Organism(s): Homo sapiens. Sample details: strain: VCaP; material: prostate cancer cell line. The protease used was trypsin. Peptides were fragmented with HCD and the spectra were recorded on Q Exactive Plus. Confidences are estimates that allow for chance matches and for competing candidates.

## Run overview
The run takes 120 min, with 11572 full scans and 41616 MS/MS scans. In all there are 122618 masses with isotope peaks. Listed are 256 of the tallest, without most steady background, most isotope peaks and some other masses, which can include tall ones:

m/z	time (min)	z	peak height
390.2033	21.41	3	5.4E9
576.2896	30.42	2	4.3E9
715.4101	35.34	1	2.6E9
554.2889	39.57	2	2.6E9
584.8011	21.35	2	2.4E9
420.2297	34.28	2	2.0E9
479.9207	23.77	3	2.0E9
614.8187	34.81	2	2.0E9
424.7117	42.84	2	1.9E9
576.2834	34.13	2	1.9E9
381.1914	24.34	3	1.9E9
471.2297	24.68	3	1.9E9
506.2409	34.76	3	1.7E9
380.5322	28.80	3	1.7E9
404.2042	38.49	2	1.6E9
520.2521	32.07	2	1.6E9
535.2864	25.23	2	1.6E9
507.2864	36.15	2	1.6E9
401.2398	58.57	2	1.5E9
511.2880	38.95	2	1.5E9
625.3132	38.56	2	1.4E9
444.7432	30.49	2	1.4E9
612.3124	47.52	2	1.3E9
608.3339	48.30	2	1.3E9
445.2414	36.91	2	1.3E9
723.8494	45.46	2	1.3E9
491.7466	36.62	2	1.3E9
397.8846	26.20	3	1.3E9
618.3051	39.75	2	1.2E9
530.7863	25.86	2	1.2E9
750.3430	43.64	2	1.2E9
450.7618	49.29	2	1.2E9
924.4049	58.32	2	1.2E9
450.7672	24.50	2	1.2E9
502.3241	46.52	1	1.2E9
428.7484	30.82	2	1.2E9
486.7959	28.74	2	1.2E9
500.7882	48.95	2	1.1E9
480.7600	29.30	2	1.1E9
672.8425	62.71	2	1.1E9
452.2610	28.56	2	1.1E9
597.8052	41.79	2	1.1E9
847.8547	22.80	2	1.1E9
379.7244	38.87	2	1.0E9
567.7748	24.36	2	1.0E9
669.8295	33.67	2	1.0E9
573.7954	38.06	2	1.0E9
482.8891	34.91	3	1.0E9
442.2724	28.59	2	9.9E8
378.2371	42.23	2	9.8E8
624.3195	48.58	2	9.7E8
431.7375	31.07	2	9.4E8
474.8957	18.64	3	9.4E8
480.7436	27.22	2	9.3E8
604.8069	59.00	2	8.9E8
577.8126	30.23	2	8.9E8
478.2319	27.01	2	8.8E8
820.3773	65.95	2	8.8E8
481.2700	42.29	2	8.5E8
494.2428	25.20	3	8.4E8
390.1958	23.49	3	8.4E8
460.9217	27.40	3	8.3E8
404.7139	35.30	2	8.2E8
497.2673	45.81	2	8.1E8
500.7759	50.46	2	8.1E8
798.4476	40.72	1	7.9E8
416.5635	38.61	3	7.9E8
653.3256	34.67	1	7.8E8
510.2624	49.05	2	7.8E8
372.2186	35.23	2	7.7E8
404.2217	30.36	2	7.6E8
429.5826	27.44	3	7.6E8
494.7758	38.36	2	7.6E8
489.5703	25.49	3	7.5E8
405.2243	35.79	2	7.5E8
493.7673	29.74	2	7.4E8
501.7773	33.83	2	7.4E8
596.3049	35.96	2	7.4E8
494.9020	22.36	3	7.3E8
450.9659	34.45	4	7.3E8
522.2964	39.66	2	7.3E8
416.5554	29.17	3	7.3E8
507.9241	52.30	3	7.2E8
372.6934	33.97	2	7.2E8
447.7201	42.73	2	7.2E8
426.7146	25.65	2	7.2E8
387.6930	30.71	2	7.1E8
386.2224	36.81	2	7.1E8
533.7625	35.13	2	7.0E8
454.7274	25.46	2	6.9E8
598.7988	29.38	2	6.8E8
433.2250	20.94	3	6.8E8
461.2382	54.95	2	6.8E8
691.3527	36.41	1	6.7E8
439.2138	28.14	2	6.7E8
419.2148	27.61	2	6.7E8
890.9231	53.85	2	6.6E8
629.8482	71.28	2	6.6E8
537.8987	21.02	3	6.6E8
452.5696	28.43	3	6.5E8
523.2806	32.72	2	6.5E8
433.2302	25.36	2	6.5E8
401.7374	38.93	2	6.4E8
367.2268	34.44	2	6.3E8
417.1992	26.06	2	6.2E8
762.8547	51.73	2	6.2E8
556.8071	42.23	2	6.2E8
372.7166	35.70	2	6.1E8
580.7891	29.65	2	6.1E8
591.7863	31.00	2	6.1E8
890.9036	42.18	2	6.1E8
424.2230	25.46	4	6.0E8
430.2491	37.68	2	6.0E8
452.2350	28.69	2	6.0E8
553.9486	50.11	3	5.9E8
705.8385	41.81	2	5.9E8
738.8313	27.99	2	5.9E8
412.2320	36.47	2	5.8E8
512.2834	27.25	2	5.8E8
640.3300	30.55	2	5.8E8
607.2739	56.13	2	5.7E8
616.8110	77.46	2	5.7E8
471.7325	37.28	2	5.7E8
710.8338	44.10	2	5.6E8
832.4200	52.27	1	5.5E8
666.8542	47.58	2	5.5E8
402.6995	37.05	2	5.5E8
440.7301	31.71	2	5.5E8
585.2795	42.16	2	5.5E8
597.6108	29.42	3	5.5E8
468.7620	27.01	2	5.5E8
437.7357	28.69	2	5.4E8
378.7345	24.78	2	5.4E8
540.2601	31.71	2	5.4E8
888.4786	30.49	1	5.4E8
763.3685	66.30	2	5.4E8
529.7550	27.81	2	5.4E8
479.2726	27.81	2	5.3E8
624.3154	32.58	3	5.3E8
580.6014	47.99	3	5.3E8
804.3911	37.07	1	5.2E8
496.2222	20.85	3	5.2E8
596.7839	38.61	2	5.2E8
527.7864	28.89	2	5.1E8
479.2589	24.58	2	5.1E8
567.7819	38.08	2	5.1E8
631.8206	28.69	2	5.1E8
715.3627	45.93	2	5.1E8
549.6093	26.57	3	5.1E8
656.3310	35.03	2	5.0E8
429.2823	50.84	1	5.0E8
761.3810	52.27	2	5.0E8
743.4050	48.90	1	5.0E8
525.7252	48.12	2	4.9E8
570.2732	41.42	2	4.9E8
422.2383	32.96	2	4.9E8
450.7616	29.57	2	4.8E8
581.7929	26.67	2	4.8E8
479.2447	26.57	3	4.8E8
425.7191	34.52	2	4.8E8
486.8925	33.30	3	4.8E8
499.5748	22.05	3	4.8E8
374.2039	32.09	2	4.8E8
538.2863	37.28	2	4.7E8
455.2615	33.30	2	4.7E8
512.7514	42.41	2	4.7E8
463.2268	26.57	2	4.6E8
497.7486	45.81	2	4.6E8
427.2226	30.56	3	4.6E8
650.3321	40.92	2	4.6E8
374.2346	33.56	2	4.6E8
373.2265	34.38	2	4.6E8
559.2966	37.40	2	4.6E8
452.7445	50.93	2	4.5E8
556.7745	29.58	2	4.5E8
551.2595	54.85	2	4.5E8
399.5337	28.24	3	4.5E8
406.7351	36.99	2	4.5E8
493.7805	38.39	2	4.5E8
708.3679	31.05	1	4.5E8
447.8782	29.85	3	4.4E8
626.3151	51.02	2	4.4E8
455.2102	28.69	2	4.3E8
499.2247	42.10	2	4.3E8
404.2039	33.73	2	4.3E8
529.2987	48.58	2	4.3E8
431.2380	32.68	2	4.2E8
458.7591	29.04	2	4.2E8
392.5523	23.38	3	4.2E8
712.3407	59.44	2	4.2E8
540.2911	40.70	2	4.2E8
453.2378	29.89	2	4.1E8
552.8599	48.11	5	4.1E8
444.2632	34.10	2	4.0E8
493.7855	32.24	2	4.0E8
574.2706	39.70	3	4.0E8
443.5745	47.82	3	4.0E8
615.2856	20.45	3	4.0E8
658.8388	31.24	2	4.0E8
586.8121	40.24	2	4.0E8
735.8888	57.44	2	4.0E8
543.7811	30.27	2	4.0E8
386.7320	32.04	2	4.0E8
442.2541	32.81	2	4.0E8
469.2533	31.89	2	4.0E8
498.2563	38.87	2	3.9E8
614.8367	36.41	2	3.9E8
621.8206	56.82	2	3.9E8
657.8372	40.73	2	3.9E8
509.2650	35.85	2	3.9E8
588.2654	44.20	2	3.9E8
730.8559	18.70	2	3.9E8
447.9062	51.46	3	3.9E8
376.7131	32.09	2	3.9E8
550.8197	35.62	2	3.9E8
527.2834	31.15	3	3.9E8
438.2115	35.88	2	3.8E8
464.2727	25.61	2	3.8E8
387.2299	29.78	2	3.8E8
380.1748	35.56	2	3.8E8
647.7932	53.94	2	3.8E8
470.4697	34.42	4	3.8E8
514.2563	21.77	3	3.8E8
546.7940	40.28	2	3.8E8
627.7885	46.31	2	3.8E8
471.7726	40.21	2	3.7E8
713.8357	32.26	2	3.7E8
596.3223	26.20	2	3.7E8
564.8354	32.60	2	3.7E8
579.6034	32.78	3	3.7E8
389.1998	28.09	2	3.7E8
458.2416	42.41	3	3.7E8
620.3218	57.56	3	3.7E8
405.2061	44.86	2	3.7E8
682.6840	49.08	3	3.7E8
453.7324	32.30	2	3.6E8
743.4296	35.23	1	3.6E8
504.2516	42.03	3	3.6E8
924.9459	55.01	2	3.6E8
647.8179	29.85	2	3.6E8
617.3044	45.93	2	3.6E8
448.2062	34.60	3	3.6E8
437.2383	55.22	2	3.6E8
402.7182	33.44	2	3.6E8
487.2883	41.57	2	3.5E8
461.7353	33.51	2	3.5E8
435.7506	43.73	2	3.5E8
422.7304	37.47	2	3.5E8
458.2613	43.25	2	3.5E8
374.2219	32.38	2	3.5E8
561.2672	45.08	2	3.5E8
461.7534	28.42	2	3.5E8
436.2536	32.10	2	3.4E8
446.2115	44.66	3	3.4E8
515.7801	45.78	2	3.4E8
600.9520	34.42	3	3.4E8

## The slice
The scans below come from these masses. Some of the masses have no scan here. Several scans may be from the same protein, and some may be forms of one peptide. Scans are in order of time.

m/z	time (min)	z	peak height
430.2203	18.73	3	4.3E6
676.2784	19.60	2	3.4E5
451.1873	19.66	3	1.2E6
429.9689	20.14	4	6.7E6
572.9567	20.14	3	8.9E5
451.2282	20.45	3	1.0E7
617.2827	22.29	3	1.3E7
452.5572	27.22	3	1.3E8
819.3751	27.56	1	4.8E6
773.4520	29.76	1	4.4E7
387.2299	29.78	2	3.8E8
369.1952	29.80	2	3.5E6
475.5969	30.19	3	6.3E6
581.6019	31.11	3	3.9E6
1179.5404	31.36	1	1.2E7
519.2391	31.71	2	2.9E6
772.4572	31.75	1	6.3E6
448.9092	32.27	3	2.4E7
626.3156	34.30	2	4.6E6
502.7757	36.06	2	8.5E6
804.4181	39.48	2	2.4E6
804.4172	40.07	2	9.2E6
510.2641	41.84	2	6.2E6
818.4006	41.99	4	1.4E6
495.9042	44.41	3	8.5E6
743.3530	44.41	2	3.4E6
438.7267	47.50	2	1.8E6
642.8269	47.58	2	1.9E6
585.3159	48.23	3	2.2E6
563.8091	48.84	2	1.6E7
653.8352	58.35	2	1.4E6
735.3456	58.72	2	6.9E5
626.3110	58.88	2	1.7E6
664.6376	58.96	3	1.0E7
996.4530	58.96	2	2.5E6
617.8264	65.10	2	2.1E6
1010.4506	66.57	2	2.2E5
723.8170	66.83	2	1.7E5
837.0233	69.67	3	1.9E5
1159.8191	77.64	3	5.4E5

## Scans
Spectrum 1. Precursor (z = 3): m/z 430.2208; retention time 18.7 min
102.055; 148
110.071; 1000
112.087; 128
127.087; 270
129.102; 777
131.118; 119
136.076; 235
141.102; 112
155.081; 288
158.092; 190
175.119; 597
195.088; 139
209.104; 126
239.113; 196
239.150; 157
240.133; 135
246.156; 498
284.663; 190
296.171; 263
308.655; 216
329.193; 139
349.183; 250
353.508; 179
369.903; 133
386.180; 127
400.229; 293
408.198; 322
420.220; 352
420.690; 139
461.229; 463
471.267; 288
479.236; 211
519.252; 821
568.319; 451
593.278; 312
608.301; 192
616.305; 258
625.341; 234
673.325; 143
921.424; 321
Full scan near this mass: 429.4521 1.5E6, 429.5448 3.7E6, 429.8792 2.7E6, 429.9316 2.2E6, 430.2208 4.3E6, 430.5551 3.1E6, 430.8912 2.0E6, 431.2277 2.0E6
Peptide call: HAAGAANAGPAAGPR [very strong, 99%]
Identified fragments:
ion	m/z
imm H	110.07
imm R-NH3	112.09
internal-GP-CO	127.09
internal-GP	155.08
y(1)-NH3	158.09
y(1)	175.12
b(2)	209.10
internal-PAA	240.13
y(6)++	284.66
y(3)	329.19
y(4)	400.23
b(5)	408.20
b(6)-H2O	461.23
y(5)	471.27
b(6)	479.24
y(6)	568.32
b(7)	593.28
y(7)	625.34

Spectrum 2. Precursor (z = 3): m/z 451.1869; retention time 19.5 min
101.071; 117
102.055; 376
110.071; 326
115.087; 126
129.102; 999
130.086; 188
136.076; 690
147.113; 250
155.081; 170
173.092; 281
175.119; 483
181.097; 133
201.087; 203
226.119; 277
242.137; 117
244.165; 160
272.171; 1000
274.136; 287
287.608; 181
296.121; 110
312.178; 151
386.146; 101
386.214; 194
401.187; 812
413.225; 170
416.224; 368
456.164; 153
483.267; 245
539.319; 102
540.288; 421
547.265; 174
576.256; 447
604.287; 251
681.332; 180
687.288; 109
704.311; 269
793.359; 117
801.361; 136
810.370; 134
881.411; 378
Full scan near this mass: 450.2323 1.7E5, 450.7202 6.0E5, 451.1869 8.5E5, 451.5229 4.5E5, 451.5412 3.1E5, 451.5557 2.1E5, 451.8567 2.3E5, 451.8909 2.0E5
Peptide call: GHM(ox)NYEGPGM(ox)AR [strong, 90%]
Identified fragments:
ion	m/z
imm E	102.06
imm H	110.07
imm Y	136.08
y(1)	175.12
y(5)-CH4SO++	242.14
y(5)++	274.14
y(4)-CH4SO	386.21
b(4)	456.16
y(5)-CH4SO	483.27
y(6)-CH4SO	540.29
y(5)	547.27
y(6)	604.29
Apparently also in the isolation window: VPQC(cam)PSGR (2+), giving y(4) 416.22, y(5) 576.26, y(6) 704.31, y(7) 801.36

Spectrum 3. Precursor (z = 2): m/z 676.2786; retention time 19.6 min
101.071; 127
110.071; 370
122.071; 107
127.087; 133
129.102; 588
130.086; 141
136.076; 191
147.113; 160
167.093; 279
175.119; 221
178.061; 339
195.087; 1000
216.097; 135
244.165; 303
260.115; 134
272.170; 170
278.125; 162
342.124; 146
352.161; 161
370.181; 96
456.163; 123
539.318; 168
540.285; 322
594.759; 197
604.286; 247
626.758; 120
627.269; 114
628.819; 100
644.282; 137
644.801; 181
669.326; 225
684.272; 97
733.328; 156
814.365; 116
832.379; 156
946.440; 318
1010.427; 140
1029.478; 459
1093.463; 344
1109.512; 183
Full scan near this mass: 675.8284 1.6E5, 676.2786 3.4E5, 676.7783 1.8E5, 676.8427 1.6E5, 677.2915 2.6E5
Same neutral mass as scan 2, in a different charge state and at about the same time. Shared peaks include that scan's b(4), y(1) and y(6).
Peptide call: GHM(ox)NYEGPGM(ox)AR [very strong, 99%]
Identified fragments:
ion	m/z
imm H	110.07
imm Y	136.08
a(2)	167.09
y(1)	175.12
b(2)	195.09
b(3)-CH4SO	278.13
b(3)	342.12
b(4)	456.16
y(6)-CH4SO	540.29
y(6)	604.29
parent-CH4SO++	644.28
y(7)-CH4SO	669.33
b(6)-CH4SO	684.27
y(7)	733.33
y(9)-CH4SO	946.44
y(9)	1010.43

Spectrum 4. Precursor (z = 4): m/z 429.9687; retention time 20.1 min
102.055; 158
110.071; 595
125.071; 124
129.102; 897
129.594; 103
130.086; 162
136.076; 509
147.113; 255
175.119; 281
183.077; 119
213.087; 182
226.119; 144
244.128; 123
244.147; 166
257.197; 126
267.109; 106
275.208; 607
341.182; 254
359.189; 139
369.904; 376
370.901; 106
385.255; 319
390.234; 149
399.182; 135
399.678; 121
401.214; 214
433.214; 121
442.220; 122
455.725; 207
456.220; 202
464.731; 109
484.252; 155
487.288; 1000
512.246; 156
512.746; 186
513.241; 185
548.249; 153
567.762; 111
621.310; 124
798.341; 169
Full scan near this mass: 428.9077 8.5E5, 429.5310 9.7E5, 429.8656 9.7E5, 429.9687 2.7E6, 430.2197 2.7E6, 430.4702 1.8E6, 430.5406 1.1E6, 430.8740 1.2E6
Peptide call: QKHEYELNSTPDKK [strong, 90%]
Identified fragments:
ion	m/z
imm E	102.06
imm H	110.07
y(1)-H2O	129.10
y(2)-NH3++	129.59
y(1)-NH3	130.09
imm Y	136.08
y(1)	147.11
internal-PD	213.09
internal-DK	244.13
y(4)++	244.15
y(2)-H2O	257.20
internal-HE	267.11
y(2)	275.21
internal-PDK	341.18
y(3)	390.23
b(6)-H2O++	399.18
b(6)-NH3++	399.68
b(7)-H2O++	455.73
b(7)-NH3++	456.22
b(7)++	464.73
y(4)	487.29
b(8)-H2O++	512.75
b(8)-NH3++	513.24
b(6)-NH3	798.34

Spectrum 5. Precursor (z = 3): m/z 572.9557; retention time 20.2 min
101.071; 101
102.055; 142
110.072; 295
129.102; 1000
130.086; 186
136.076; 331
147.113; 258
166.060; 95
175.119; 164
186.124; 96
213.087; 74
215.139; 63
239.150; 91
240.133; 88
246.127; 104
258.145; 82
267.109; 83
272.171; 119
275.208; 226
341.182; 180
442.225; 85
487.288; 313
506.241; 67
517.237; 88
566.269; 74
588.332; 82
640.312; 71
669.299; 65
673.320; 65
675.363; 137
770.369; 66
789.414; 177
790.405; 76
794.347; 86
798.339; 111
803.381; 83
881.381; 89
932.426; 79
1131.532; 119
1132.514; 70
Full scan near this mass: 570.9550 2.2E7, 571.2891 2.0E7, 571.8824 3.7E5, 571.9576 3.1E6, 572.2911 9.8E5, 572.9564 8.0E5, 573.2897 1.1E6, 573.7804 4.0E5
Same neutral mass as scan 4, in a different charge state and at about the same time. Recurring here: that scan's y(1), y(2) and y(4).
Peptide call: QKHEYELNSTPDKK [strong, 90%]
Identified fragments:
ion	m/z
a(1)	101.07
imm E	102.06
imm H	110.07
y(1)-H2O	129.10
y(1)-NH3	130.09
imm Y	136.08
y(1)	147.11
internal-PD	213.09
b(2)-H2O	239.15
b(2)-NH3	240.13
internal-HE	267.11
y(2)	275.21
internal-PDK	341.18
y(4)	487.29
b(4)-NH3	506.24
y(5)	588.33
b(5)-NH3	669.30
y(6)	675.36
y(7)	789.41
b(6)-NH3	798.34

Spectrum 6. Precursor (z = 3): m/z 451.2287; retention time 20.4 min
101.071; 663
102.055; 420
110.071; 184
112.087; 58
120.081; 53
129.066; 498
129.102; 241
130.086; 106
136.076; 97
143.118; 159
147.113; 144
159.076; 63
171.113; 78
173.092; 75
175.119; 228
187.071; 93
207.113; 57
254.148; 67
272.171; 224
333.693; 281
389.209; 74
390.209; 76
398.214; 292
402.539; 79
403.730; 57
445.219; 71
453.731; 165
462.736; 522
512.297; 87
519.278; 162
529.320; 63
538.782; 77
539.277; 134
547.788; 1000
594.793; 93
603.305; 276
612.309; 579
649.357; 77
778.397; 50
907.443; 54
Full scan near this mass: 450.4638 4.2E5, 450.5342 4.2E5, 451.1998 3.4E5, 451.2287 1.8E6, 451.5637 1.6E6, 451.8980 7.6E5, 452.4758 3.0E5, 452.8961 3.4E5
Peptide call: GAEGIEEHTRPR [very strong, 99%]
Identified fragments:
ion	m/z
a(2)	101.07
imm E	102.06
imm H	110.07
imm R-NH3	112.09
b(2)	129.07
internal-GI-CO	143.12
internal-EG-CO	159.08
internal-GI	171.11
y(1)	175.12
internal-EG	187.07
y(2)	272.17
y(5)++	333.69
y(6)-H2O++	389.21
y(6)++	398.21
y(7)-H2O++	453.73
y(7)++	462.74
y(4)-NH3	512.30
y(8)++	519.28
y(4)	529.32
y(9)-H2O++	538.78
y(9)-NH3++	539.28
y(9)++	547.79
y(10)-H2O++	603.31
y(10)++	612.31
y(5)-NH3	649.36
y(6)-NH3	778.40
y(7)-NH3	907.44

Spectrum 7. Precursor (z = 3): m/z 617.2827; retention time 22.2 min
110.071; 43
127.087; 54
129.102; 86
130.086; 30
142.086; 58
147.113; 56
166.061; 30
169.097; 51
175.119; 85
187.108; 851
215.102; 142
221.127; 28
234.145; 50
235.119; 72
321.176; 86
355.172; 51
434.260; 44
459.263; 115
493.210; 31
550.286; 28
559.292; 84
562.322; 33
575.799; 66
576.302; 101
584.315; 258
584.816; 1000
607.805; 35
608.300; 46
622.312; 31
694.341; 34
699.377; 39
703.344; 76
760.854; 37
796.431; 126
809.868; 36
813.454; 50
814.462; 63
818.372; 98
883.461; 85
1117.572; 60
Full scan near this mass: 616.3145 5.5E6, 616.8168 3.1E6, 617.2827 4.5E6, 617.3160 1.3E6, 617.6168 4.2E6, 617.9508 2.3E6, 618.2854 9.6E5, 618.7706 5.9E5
Peptide call: DVDDGSGSPHSPHQLSSK [very strong, 99%]
Identified fragments:
ion	m/z
imm H	110.07
y(1)-H2O	129.10
y(1)-NH3	130.09
y(1)	147.11
a(2)	187.11
b(2)	215.10
y(2)	234.15
internal-PH	235.12
y(3)	321.18
y(4)	434.26
y(10)-H2O++	550.29
y(10)++	559.29
y(5)	562.32
y(12)-H2O++	622.31
y(14)-H2O++	694.34
y(6)	699.38
y(14)++	703.34
y(15)++	760.85
y(7)	796.43
y(16)++	818.37
y(8)	883.46
y(10)	1117.57

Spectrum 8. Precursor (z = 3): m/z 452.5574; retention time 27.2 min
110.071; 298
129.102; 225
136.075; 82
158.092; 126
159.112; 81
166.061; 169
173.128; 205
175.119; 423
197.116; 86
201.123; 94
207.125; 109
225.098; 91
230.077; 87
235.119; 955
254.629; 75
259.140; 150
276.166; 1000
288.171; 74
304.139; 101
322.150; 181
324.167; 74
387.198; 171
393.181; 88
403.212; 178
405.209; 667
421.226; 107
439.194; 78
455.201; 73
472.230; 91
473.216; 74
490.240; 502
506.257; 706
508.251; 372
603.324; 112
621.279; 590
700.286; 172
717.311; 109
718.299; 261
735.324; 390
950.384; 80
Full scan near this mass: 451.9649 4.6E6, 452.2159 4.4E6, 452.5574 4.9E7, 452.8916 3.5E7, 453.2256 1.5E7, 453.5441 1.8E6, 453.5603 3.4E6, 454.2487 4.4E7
Peptide call: unassigned

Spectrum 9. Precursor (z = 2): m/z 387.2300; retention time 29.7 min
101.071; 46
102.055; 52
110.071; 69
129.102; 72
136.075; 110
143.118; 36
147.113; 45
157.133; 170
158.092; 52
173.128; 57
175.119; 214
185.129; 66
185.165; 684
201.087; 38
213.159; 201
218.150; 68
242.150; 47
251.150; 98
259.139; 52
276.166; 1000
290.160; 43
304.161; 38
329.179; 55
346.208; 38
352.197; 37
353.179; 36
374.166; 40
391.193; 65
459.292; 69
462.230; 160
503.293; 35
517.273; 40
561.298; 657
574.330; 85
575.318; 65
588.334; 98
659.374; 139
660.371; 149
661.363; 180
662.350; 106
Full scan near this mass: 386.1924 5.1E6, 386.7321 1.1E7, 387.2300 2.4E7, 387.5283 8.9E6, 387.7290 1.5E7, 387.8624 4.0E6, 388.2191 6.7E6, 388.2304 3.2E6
Peptide call: LVVADTR [very strong, 99%]
Identified fragments:
ion	m/z
y(1)-NH3	158.09
y(1)	175.12
a(2)	185.17
b(2)	213.16
y(2)-NH3	259.14
y(2)	276.17
y(3)-NH3	374.17
y(3)	391.19
y(4)	462.23
y(5)	561.30
y(6)	660.37

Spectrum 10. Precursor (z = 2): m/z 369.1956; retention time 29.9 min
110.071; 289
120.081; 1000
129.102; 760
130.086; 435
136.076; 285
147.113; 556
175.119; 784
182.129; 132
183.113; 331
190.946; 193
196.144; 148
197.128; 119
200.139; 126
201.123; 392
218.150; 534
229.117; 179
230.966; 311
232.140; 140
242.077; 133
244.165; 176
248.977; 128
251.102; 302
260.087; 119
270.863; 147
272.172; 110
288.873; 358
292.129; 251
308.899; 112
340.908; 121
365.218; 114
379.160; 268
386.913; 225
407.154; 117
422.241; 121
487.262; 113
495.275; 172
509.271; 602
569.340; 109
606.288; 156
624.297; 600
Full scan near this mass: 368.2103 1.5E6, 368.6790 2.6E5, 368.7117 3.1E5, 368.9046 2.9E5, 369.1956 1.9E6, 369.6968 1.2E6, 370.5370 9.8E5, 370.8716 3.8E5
Peptide call: LDSGFAK [very strong, 99%]
Identified fragments:
ion	m/z
imm F	120.08
y(1)-H2O	129.10
y(1)-NH3	130.09
y(1)	147.11
y(2)-H2O	200.14
a(2)	201.12
y(2)	218.15
b(2)	229.12
internal-DSG-H2O	242.08
internal-DSG	260.09
internal-SGF	292.13
y(3)	365.22
internal-DSGF	407.15
y(4)	422.24
y(5)	509.27
y(6)-H2O	606.29
y(6)	624.30

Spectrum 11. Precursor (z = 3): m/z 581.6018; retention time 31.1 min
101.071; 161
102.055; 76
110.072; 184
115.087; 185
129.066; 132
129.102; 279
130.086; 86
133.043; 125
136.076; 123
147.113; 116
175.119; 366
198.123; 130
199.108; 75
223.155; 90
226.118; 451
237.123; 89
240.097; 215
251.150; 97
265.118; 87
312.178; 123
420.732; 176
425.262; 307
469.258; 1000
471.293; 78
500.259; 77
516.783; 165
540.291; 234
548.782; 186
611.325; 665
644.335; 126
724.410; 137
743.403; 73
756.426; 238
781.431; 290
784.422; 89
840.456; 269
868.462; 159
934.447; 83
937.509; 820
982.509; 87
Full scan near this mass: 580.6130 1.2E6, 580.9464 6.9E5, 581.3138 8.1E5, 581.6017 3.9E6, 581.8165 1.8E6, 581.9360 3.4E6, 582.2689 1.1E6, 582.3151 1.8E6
Peptide call: QQQDTC(cam)NSGIADIHR [very strong, 99%]
Identified fragments:
ion	m/z
a(1)	101.07
imm H	110.07
imm C(cam)	133.04
y(1)	175.12
b(2)-NH3	240.10
y(2)	312.18
y(3)	425.26
y(4)	540.29
y(5)	611.33
y(6)	724.41
y(7)	781.43
y(8)	868.46
y(9)	982.51

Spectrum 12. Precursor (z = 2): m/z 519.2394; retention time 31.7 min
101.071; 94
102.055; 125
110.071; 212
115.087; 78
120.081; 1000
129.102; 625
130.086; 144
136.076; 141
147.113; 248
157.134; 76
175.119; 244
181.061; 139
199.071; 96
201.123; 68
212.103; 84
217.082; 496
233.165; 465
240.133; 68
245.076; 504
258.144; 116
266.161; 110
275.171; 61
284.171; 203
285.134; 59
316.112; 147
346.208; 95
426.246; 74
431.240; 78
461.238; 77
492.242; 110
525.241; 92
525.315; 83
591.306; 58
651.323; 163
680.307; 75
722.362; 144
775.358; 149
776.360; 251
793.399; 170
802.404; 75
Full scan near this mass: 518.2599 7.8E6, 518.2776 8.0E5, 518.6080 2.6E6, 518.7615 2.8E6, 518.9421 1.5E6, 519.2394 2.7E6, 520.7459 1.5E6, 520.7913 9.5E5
Peptide call: DEAAGYFHK [very strong, 99%]
Identified fragments:
ion	m/z
imm E	102.06
imm H	110.07
imm F	120.08
y(1)-H2O	129.10
y(1)-NH3	130.09
imm Y	136.08
y(1)	147.11
a(2)	217.08
b(2)	245.08
y(2)-H2O	266.16
y(2)	284.17
internal-FH	285.13
b(3)	316.11
y(3)	431.24
y(5)	651.32
y(6)	722.36
y(7)	793.40

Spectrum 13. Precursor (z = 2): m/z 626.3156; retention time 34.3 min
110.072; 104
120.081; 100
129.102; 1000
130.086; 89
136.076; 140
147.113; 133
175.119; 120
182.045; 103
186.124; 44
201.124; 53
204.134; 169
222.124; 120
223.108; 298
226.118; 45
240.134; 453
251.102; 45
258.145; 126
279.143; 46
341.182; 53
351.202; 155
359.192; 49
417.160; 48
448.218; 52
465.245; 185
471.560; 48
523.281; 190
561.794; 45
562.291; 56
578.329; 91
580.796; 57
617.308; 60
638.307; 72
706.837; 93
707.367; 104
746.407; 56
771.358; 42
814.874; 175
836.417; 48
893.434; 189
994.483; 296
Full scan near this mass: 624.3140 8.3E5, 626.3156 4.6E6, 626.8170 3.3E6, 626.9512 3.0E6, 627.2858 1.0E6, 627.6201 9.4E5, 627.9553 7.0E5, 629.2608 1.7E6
Peptide call: EKTGEEINFGK [very strong, 99%]
Identified fragments:
ion	m/z
imm F	120.08
y(1)-H2O	129.10
y(1)-NH3	130.09
y(1)	147.11
y(2)-H2O	186.12
y(2)	204.13
b(2)-H2O	240.13
b(2)	258.15
b(3)-H2O	341.18
y(3)	351.20
b(3)	359.19
internal-TGEE	417.16
y(4)-NH3	448.22
y(4)	465.25
y(10)++	561.79
y(10)++ isotope	562.29
y(5)	578.33
parent-H2O++	617.31
y(6)	707.37
y(7)	836.42
y(8)	893.43
y(9)	994.48

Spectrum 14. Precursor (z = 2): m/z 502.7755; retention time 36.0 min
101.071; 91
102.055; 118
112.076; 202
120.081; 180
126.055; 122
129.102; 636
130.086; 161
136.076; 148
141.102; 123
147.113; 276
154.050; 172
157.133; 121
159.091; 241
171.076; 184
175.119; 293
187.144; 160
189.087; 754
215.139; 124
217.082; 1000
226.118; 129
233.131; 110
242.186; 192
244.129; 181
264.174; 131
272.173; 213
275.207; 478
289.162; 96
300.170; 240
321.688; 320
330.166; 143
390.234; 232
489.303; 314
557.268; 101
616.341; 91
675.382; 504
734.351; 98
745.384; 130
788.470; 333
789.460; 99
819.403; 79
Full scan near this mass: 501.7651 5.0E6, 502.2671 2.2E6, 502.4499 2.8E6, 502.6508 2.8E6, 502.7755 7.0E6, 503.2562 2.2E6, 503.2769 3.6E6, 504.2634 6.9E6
Peptide call: SELWVDKK [very strong, 99%]
Identified fragments:
ion	m/z
imm E	102.06
y(1)-H2O	129.10
y(1)-NH3	130.09
y(1)	147.11
imm W	159.09
a(2)	189.09
b(2)	217.08
internal-DK	244.13
y(2)	275.21
internal-LW	300.17
b(3)	330.17
y(3)	390.23
y(4)	489.30
y(5)	675.38
y(6)	788.47

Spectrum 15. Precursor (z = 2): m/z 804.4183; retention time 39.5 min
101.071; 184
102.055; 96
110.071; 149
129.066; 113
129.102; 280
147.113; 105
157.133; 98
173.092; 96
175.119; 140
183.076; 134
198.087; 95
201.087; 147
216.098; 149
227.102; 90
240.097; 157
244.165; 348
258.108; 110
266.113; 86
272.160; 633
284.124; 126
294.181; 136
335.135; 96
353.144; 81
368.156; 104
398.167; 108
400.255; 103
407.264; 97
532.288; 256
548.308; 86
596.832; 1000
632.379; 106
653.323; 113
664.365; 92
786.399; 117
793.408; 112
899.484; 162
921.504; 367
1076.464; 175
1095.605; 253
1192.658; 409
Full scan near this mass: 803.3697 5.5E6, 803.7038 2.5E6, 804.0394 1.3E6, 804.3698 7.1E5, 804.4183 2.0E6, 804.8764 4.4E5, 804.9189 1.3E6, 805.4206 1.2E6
Peptide call: EATNPPVIQEEK(fo)PK [strong, 85%]
Identified fragments:
ion	m/z
imm Q	101.07
a(1)	102.06
y(1)-H2O	129.10
y(1)	147.11
a(2)	173.09
b(2)-H2O	183.08
internal-TN-H2O	198.09
b(2)	201.09
internal-TN	216.10
internal-QE-H2O	240.10
y(2)	244.17
internal-QE	258.11
b(3)-H2O	284.12
internal-PPV	294.18
b(4)-H2O	398.17
y(3)	400.26
internal-PPVI	407.26
y(9)++	548.31
y(10)++	596.83
internal-PPVIQE	664.37
y(6)	786.40
y(7)	899.48
y(9)	1095.61
y(10)	1192.66

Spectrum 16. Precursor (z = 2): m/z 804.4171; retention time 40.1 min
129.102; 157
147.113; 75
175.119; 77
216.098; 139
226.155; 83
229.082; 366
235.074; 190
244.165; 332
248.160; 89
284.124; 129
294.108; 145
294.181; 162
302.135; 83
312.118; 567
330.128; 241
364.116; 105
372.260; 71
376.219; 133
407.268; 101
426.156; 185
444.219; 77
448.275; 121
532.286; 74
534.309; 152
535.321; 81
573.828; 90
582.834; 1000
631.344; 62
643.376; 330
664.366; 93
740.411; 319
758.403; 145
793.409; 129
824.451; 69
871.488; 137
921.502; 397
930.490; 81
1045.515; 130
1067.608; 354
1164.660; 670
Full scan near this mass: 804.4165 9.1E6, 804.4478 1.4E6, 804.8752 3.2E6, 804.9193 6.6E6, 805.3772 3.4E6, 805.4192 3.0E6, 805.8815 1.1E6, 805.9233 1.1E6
Peptide call: (fo)-EATNPPVIQEEKPK [strong, 85%]
Identified fragments:
ion	m/z
y(1)-H2O	129.10
y(1)	147.11
internal-TN	216.10
y(2)-H2O	226.16
b(2)	229.08
y(2)	244.17
internal-PPV	294.18
a(3)	302.14
b(3)-H2O	312.12
b(3)	330.13
y(3)	372.26
y(9)++	534.31
internal-PPVIQ	535.32
y(10)-H2O++	573.83
y(10)++	582.83
y(11)-NH3++	631.34
internal-PPVIQE	664.37
y(6)	758.40
y(7)	871.49
y(9)	1067.61
y(10)	1164.66

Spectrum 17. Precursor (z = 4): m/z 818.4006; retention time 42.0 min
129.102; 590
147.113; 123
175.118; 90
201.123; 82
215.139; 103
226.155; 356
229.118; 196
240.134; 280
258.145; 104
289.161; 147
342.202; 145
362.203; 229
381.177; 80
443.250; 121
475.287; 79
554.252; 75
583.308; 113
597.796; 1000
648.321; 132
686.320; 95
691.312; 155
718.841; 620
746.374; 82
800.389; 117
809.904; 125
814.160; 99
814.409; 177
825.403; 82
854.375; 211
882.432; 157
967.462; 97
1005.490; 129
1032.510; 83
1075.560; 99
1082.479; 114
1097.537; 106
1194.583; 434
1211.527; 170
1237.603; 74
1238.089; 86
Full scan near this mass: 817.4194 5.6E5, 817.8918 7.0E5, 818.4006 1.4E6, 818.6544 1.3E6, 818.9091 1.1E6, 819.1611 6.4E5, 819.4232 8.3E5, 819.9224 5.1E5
Peptide call: EKENAPKPQDAAEVSSEQEKEQETLISQK [strong, 90%]
Identified fragments:
ion	m/z
y(1)-H2O	129.10
y(1)	147.11
b(2)-H2O	240.13
b(2)	258.15
y(3)	362.20
y(4)	475.29
b(5)-H2O	554.25
y(22)+++	825.40
y(15)++	882.43
b(9)-NH3	1005.49
y(9)	1075.56
y(22)++	1237.60

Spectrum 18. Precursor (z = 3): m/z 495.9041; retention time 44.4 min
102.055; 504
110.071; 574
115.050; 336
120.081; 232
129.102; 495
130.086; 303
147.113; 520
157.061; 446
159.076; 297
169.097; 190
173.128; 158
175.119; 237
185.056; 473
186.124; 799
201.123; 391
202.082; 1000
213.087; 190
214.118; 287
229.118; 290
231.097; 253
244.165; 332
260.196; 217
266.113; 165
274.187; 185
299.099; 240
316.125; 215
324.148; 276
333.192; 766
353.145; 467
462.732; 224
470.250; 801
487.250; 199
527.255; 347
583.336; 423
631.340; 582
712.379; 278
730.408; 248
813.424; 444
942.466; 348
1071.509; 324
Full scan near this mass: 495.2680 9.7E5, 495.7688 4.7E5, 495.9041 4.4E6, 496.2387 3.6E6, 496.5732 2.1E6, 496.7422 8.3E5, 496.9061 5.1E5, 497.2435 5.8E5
Peptide call: SNNVEETEIHWK [very strong, 99%]
Identified fragments:
ion	m/z
imm E	102.06
imm H	110.07
y(1)-H2O	129.10
y(1)-NH3	130.09
y(1)	147.11
b(2)-NH3	185.06
internal-NV-CO	186.12
internal-VE-CO	201.12
b(2)	202.08
internal-ET-H2O	213.09
internal-NV	214.12
internal-VE	229.12
internal-ET	231.10
b(3)-NH3	299.10
b(3)	316.13
internal-HW	324.15
y(2)	333.19
y(7)-H2O++	462.73
y(3)	470.25
y(8)-H2O++	527.26
y(4)	583.34
y(5)	712.38
y(6)	813.42
y(7)	942.47
y(8)	1071.51

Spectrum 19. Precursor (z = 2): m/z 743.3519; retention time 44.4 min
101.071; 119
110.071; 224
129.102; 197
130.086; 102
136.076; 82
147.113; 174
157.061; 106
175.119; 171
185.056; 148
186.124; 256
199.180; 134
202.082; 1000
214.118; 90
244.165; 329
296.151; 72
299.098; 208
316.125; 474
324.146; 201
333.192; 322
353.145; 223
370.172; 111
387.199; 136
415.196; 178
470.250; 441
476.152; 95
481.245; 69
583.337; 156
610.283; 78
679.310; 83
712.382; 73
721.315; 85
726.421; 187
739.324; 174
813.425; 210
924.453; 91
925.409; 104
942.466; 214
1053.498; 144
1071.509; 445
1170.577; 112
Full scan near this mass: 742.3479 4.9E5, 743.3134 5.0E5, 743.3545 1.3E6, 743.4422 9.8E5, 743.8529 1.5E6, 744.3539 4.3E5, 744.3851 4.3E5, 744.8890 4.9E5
The same neutral mass as scan 18, at another charge and at about the same time. Shared peaks include scan 18's y(1), y(2), y(3), y(4), y(5), y(6), y(7) and y(8).
Peptide call: SNNVEETEIHWK [very strong, 99%]
Identified fragments:
ion	m/z
imm H	110.07
y(1)-H2O	129.10
y(1)-NH3	130.09
y(1)	147.11
b(2)-NH3	185.06
internal-NV-CO	186.12
b(2)	202.08
internal-NV	214.12
internal-HW-CO	296.15
b(3)-NH3	299.10
b(3)	316.13
internal-HW	324.15
y(2)	333.19
a(4)	387.20
b(4)	415.20
y(3)	470.25
y(4)	583.34
y(5)	712.38
y(6)	813.43
y(7)-H2O	924.45
y(7)	942.47
y(8)-H2O	1053.50
y(8)	1071.51
y(9)	1170.58

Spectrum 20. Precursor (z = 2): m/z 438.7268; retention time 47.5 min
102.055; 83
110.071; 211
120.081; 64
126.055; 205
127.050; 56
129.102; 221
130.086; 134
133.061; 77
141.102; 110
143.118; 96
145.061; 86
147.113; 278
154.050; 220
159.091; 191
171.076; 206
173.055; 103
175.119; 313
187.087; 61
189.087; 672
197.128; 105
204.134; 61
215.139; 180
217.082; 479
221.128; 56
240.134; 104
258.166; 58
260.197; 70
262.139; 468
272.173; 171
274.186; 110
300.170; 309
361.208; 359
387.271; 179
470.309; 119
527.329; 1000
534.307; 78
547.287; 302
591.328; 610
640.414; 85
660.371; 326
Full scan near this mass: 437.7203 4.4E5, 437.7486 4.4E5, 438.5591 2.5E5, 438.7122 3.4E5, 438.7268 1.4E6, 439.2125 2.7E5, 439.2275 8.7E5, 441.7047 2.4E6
Compared with scan 14, the neutral mass is about 128.10 Da lighter. The peaks in common include that scan's b(2) and y(1). Moved by the same mass: that scan's y(3) to 262.14 (y(2) here), y(4) to 361.21 (y(3) here), y(5) to 547.29 (y(4) here), y(6) to 660.37 (y(5) here).
Peptide call: SELWVDK [very strong, 99%]
Identified fragments:
ion	m/z
imm E	102.06
y(1)-H2O	129.10
y(1)-NH3	130.09
y(1)	147.11
imm W	159.09
a(2)	189.09
b(2)	217.08
y(2)	262.14
y(3)	361.21
y(4)	547.29
y(5)	660.37

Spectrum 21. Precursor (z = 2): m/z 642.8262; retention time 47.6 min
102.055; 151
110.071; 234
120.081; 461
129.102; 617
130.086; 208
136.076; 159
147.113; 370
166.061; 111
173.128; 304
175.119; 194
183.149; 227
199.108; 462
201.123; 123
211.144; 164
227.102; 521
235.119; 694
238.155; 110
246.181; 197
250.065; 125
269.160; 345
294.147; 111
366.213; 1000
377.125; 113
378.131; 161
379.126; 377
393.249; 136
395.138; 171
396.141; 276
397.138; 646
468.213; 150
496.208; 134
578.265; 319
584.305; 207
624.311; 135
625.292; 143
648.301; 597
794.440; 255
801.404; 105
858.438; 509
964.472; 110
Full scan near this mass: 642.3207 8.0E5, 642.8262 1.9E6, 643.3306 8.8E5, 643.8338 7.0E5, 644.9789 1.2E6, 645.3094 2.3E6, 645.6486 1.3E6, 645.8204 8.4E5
Peptide call: SIPEPLPAADM(ox)K [strong, 90%]
Identified fragments:
ion	m/z
imm E	102.06
y(1)-H2O	129.10
y(1)-NH3	130.09
y(1)	147.11
a(2)	173.13
b(2)	201.12
y(2)	294.15
y(6)-CH4SO	584.31
y(6)	648.30
y(8)-CH4SO	794.44
y(8)	858.44

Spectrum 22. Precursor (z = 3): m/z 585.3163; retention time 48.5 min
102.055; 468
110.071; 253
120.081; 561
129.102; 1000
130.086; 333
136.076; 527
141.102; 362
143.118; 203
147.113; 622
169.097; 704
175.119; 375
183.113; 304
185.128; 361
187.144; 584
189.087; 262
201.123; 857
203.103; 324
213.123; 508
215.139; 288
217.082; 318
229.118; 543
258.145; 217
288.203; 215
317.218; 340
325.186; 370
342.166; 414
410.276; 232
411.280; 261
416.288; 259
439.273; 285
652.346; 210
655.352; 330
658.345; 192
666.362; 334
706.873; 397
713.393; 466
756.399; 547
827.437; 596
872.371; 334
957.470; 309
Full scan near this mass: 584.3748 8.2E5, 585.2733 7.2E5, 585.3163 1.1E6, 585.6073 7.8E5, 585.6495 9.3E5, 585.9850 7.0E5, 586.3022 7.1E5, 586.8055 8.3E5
Peptide call: EVLPALENN(deam)KEQIQK [weak, 40%]; or EVLPALEN(deam)NKEQIQK [very weak, 35%]; or EVLPALENNKEQIQ(deam)K [very weak, 5%]
Identified fragments under the best match:
ion	m/z
a(1)	102.06
y(1)-H2O	129.10
y(1)-NH3	130.09
y(1)	147.11
a(2)	201.12
b(2)	229.12
y(2)-NH3	258.15
y(11)++	658.35
y(12)++	706.87

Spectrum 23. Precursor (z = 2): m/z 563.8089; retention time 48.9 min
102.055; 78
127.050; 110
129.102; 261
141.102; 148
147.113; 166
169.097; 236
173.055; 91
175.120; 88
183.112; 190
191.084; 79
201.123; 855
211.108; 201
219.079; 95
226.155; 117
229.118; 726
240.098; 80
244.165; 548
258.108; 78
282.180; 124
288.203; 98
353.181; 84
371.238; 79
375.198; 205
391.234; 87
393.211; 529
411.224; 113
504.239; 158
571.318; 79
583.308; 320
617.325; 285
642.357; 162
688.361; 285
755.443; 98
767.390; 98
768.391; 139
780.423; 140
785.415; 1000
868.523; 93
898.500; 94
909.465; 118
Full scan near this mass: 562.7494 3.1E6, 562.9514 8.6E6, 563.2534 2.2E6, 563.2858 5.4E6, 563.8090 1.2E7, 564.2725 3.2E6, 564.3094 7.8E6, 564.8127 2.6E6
Peptide call: EVLPALENNK [very strong, 99%]
Identified fragments:
ion	m/z
a(1)	102.06
y(1)-H2O	129.10
internal-PA-CO	141.10
y(1)	147.11
internal-PA	169.10
a(2)	201.12
b(2)-H2O	211.11
b(2)	229.12
internal-LPA	282.18
y(3)	375.20
y(7)++	393.21
internal-PALE	411.22
y(4)	504.24
y(5)	617.33
y(6)	688.36
y(7)-NH3	768.39
y(7)	785.42
y(8)	898.50

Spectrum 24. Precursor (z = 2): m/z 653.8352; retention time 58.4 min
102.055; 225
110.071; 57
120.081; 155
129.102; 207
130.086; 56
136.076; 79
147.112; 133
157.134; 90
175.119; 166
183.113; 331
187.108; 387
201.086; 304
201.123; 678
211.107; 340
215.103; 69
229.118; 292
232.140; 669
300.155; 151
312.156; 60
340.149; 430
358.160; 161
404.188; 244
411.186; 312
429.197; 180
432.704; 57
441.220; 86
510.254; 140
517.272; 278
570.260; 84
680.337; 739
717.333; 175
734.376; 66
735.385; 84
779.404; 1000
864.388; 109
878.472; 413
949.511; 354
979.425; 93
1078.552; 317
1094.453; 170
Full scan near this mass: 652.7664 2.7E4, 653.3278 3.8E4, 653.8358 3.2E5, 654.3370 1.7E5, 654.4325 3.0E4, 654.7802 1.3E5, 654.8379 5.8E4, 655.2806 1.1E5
Peptide call: EVEAVVYLGDGR [very strong, 99%]
Identified fragments:
ion	m/z
a(1)	102.06
imm Y	136.08
y(1)	175.12
internal-EA	201.09
a(2)	201.12
b(2)-H2O	211.11
b(2)	229.12
y(2)	232.14
internal-VEA	300.16
b(3)-H2O	340.15
b(3)	358.16
y(4)	404.19
b(4)-H2O	411.19
b(4)	429.20
b(5)-H2O	510.25
y(5)	517.27
y(6)	680.34
y(7)	779.40
y(8)	878.47
y(9)	949.51
y(10)	1078.55
Apparently also in the isolation window: DVDDFFEHER (2+), giving b(2) 215.10, y(3) 441.22, y(4) 570.26, y(5) 717.33, y(7) 979.43, y(8) 1094.45

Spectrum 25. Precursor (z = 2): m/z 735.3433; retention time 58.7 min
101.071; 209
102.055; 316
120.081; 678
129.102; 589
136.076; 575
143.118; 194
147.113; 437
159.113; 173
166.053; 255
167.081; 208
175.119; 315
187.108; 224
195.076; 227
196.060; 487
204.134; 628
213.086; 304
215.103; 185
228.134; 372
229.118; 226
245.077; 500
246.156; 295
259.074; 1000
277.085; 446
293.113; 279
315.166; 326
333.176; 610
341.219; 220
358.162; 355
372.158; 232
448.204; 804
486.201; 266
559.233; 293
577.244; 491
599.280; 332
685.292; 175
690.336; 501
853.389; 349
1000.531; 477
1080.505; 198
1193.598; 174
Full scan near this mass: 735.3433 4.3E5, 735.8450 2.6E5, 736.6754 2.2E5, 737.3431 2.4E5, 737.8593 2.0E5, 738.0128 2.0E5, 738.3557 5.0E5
Peptide call: EM(ox)LNLYIEN(deam)EGK [very strong, 99%]
Identified fragments:
ion	m/z
a(1)	102.06
y(1)-H2O	129.10
imm Y	136.08
y(1)	147.11
y(2)-NH3	187.11
y(2)	204.13
b(2)-CH4SO	213.09
internal-LN	228.13
internal-EN(deam)	245.08
b(2)-H2O	259.07
b(2)	277.09
y(3)-H2O	315.17
y(3)	333.18
internal-LNL	341.22
internal-IEN(deam)	358.16
b(3)-H2O	372.16
y(4)	448.20
b(4)-H2O	486.20
y(5)-H2O	559.23
y(5)	577.24
b(5)-H2O	599.28
y(6)	690.34
y(7)	853.39
y(9)	1080.51
y(10)	1193.60

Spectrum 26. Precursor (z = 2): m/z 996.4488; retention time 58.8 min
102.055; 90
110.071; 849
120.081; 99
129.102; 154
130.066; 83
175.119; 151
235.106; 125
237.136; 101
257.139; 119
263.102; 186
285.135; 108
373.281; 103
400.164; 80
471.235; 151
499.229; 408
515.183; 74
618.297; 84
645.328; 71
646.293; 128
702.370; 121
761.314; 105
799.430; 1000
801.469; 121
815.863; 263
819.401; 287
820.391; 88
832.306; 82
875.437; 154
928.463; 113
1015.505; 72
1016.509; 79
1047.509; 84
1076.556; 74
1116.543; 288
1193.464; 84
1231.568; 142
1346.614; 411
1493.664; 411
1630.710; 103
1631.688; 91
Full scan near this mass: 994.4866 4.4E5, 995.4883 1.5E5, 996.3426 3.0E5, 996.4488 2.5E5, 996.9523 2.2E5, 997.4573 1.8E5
Peptide call: DFVHFDDTSEPPTETVR [very strong, 99%]
Identified fragments:
ion	m/z
imm E	102.06
imm H	110.07
imm F	120.08
y(1)	175.12
a(2)	235.11
b(2)	263.10
a(4)	471.24
b(4)	499.23
internal-HFDD	515.18
a(5)	618.30
b(5)	646.29
y(6)	702.37
b(6)	761.31
y(7)	799.43
y(14)++	815.86
y(8)	928.46
y(9)	1015.51
y(9) isotope	1016.51
y(10)	1116.54
b(10)	1193.46
y(11)	1231.57
y(12)	1346.61
y(13)	1493.66
y(14)	1630.71

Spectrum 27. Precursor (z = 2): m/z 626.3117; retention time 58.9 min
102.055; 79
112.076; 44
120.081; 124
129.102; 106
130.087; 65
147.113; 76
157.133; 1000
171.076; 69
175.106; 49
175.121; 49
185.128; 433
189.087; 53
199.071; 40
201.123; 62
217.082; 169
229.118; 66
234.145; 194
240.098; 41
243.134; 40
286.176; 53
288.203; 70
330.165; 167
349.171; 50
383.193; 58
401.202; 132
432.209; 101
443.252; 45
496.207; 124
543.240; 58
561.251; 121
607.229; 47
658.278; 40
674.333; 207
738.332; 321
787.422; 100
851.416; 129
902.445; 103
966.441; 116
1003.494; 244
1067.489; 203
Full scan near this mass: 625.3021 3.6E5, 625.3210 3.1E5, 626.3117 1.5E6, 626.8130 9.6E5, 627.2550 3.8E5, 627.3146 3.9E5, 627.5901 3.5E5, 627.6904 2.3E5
Peptide call: AITDIIEM(ox)DSK [very strong, 99%]
Identified fragments:
ion	m/z
imm E	102.06
y(1)-H2O	129.10
y(1)-NH3	130.09
y(1)	147.11
a(2)	157.13
b(2)	185.13
internal-TD-CO	189.09
internal-TD-H2O	199.07
internal-DI-CO	201.12
internal-TD	217.08
internal-DI	229.12
y(2)	234.15
internal-IE	243.13
b(3)	286.18
internal-ITD	330.17
y(3)	349.17
b(4)-H2O	383.19
b(4)	401.20
y(4)-CH4SO	432.21
internal-ITDI	443.25
y(4)	496.21
y(5)-CH4SO	561.25
y(6)-CH4SO	674.33
y(6)	738.33
y(7)-CH4SO	787.42
y(7)	851.42
y(8)-CH4SO	902.45
y(8)	966.44
y(9)-CH4SO	1003.49
y(9)	1067.49

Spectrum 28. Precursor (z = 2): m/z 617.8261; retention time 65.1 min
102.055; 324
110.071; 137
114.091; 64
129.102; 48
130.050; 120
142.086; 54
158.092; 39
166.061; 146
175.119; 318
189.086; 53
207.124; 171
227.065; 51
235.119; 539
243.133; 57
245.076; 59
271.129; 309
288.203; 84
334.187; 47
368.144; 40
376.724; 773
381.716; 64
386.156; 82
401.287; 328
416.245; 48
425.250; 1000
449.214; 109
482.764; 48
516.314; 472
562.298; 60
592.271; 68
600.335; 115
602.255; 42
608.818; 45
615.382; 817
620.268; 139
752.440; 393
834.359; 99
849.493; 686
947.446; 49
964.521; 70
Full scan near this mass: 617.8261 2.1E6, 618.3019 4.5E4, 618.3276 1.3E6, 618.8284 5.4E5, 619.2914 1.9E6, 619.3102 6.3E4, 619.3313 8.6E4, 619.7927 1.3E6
Peptide call: (fo)-LEDPHVDIIR [strong, 90%]
Identified fragments:
ion	m/z
imm E	102.06
imm H	110.07
a(1)	114.09
b(1)	142.09
y(1)-NH3	158.09
y(1)	175.12
internal-PH-CO	207.12
internal-ED-H2O	227.07
internal-PH	235.12
a(2)	243.13
internal-ED	245.08
b(2)	271.13
y(2)	288.20
internal-PHV	334.19
b(3)-H2O	368.14
y(6)++	376.72
b(3)	386.16
y(3)	401.29
y(7)-H2O++	416.25
y(7)++	425.25
internal-DPHV	449.21
y(8)++	482.76
y(4)	516.31
internal-PHVDI	562.30
a(5)	592.27
b(5)-H2O	602.26
parent-H2O++	608.82
y(5)	615.38
b(5)	620.27
y(6)	752.44
b(7)	834.36
y(7)	849.49
b(8)	947.45
y(8)	964.52

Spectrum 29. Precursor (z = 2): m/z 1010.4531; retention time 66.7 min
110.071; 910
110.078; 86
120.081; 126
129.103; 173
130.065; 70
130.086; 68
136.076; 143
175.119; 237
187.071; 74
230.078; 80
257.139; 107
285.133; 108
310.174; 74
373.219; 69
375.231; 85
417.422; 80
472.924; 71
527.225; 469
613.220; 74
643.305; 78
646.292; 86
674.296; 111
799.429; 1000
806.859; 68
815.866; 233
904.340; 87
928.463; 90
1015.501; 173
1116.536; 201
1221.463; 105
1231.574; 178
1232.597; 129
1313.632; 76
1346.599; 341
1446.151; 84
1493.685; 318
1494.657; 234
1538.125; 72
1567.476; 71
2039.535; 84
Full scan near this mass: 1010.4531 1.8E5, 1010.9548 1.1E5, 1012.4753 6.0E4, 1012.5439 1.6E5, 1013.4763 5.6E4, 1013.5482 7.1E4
Relative to scan 26, the neutral mass is about 28.01 Da heavier. Shared peaks include that scan's y(7), y(8), y(9), y(10), y(11), y(12), y(13) and y(14)++. Shifted by that mass: scan 26's b(4) to 527.23, b(5) to 674.30, b(10) to 1221.46.
Peptide call: (fo)-DFVHFDDTSEPPTETVR [moderate, 80%]
Identified fragments:
ion	m/z
imm H	110.07
imm F	120.08
y(1)	175.12
internal-HF-CO	257.14
internal-HF	285.13
y(3)	375.23
b(4)	527.23
a(5)	646.29
b(5)	674.30
y(7)	799.43
y(14)-H2O++	806.86
y(14)++	815.87
b(7)	904.34
y(8)	928.46
y(9)	1015.50
y(10)	1116.54
b(10)	1221.46
y(11)	1231.57
y(12)	1346.60
y(13)	1493.69

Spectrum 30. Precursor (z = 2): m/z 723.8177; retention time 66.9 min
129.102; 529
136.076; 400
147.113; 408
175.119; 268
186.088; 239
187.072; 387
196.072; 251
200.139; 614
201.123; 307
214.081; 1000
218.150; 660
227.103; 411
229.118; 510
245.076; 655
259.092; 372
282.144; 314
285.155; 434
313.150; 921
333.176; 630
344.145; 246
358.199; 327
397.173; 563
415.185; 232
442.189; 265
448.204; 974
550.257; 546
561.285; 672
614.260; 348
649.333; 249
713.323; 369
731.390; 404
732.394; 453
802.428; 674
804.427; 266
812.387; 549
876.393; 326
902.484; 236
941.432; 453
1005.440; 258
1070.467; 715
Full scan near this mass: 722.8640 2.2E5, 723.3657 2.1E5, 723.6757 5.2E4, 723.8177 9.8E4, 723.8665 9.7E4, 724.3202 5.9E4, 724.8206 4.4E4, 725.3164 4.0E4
Peptide call: (fo)-NAVEEYVYEM(ox)R [strong, 85%]
Identified fragments:
ion	m/z
imm Y	136.08
y(1)	175.12
a(2)	186.09
b(2)-H2O	196.07
b(2)	214.08
a(3)	285.16
b(3)	313.15
b(4)	442.19
y(4)	614.26
y(5)-CH4SO	649.33
y(5)	713.32
y(6)	876.39
y(7)-CH4SO	941.43
y(7)	1005.44

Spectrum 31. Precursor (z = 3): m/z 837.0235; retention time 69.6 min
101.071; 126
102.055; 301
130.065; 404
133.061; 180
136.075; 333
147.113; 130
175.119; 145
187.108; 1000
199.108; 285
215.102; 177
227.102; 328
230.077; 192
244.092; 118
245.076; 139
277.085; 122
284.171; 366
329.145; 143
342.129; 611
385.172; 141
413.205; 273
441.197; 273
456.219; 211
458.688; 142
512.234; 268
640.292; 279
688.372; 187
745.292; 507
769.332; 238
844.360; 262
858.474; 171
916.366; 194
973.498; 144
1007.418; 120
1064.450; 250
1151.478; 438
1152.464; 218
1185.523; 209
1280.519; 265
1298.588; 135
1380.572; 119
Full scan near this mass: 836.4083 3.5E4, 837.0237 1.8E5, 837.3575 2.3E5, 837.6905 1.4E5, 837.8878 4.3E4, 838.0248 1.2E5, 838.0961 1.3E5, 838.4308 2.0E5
Peptide call: DVPEDVAQEM(ox)VESGYVC(cam)EGDHK [very strong, 99%]
Identified fragments:
ion	m/z
imm Q	101.07
imm E	102.06
imm Y	136.08
y(1)	147.11
a(2)	187.11
internal-PE-CO	199.11
b(2)	215.10
internal-PE	227.10
internal-ED	245.08
internal-EM(ox)	277.09
y(2)	284.17
internal-AQE	329.15
internal-PED	342.13
a(4)	413.21
b(4)	441.20
y(4)	456.22
internal-PEDVA	512.23
internal-PEDVAQ	640.29
y(6)	745.29
y(7)	844.36
y(8)	1007.42
y(9)	1064.45
y(10)	1151.48
y(11)	1280.52

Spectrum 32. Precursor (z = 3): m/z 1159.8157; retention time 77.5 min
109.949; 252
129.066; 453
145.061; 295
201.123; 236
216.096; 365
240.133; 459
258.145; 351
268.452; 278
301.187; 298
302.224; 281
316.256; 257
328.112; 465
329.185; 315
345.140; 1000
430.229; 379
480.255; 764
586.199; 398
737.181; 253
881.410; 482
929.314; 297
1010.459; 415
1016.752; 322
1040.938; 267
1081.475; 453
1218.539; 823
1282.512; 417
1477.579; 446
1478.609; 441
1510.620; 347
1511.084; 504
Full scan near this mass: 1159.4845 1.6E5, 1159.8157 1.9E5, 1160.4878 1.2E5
Peptide call: unassigned

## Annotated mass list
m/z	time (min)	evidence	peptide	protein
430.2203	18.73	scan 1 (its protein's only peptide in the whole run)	HAAGAANAGPAAGPR	FAM89B (rests on one peptide)
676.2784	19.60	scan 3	GHM(ox)NYEGPGM(ox)AR	WNK1
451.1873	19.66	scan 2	GHM(ox)NYEGPGM(ox)AR	WNK1
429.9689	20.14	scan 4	QKHEYELNSTPDKK	TASOR
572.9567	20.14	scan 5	QKHEYELNSTPDKK	TASOR
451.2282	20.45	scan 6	GAEGIEEHTRPR	SETX
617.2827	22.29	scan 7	DVDDGSGSPHSPHQLSSK	WNK1
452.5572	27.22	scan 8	unlabelled	-
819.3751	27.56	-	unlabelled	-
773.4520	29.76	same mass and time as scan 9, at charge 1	LVVADTR	UBA1
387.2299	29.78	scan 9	LVVADTR	UBA1
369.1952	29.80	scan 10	LDSGFAK	SETX
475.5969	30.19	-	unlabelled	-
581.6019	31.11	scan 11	QQQDTC(cam)NSGIADIHR	TASOR
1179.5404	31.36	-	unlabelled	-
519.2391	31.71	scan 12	DEAAGYFHK	PRMT9
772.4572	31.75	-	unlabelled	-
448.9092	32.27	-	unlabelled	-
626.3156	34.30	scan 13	EKTGEEINFGK	MRE11
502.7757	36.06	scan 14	SELWVDKK	ITPR3
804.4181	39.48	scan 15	EATNPPVIQEEK(fo)PK	PDIA3
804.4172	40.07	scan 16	(fo)-EATNPPVIQEEKPK	PDIA3
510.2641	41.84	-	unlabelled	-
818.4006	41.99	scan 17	EKENAPKPQDAAEVSSEQEKEQETLISQK	ARID5B
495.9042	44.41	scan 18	SNNVEETEIHWK	TASOR
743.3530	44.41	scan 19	SNNVEETEIHWK	TASOR
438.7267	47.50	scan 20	SELWVDK	ITPR3
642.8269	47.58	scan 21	SIPEPLPAADM(ox)K	ARID5B
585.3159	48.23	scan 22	EVLPALENN(deam)KEQIQK (only a guess)	PFDN2, if the peptide is right
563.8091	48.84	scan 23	EVLPALENNK	PFDN2
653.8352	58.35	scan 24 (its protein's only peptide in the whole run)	EVEAVVYLGDGR	DPH1 (rests on one peptide)
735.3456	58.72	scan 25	EM(ox)LNLYIEN(deam)EGK	HSPA4
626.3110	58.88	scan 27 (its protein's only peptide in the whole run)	AITDIIEM(ox)DSK	RABGEF1 (rests on one peptide)
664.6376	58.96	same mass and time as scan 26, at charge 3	DFVHFDDTSEPPTETVR	A2M of Bos taurus, a contaminant
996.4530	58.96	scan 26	DFVHFDDTSEPPTETVR	A2M of Bos taurus, a contaminant
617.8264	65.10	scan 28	(fo)-LEDPHVDIIR	TMEM43
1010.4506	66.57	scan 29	(fo)-DFVHFDDTSEPPTETVR (uncertain)	A2M of Bos taurus, a contaminant, if the peptide is right
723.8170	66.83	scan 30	(fo)-NAVEEYVYEM(ox)R	HSPA4
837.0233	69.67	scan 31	DVPEDVAQEM(ox)VESGYVC(cam)EGDHK	WNK1
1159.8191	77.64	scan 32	unlabelled	-

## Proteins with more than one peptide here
- Scans 2, 3, 7 and 31: 3 peptides of Serine/threonine-protein kinase WNK1 (WNK1, Q9H4A3). These scans cover residues 531-552, 2022-2039 and 2272-2283 of its 2382 residues.
- Scans 4, 5, 11, 18 and 19: 3 peptides of Protein TASOR (TASOR, Q9UK61). These scans cover residues 756-770, 810-823 and 905-916 of its 1670 residues.
- Scans 6 and 10: 2 peptides of Probable helicase senataxin (SETX, Q7Z333). These scans cover residues 1134-1145 and 2495-2501 of its 2677 residues.
- Scans 14 and 20: 2 peptides of Inositol 1,4,5-trisphosphate-gated calcium channel ITPR3 (ITPR3, Q14573). These scans cover residues 1124-1131 of its 2671 residues.
- Scans 17 and 21: 2 peptides of AT-rich interactive domain-containing protein 5B (ARID5B, Q14865). These scans cover residues 454-494 of its 1188 residues.
- Scans 25 and 30: 2 peptides of Heat shock 70 kDa protein 4 (HSPA4, P34932). These scans cover residues 592-603 and 619-629 of its 840 residues.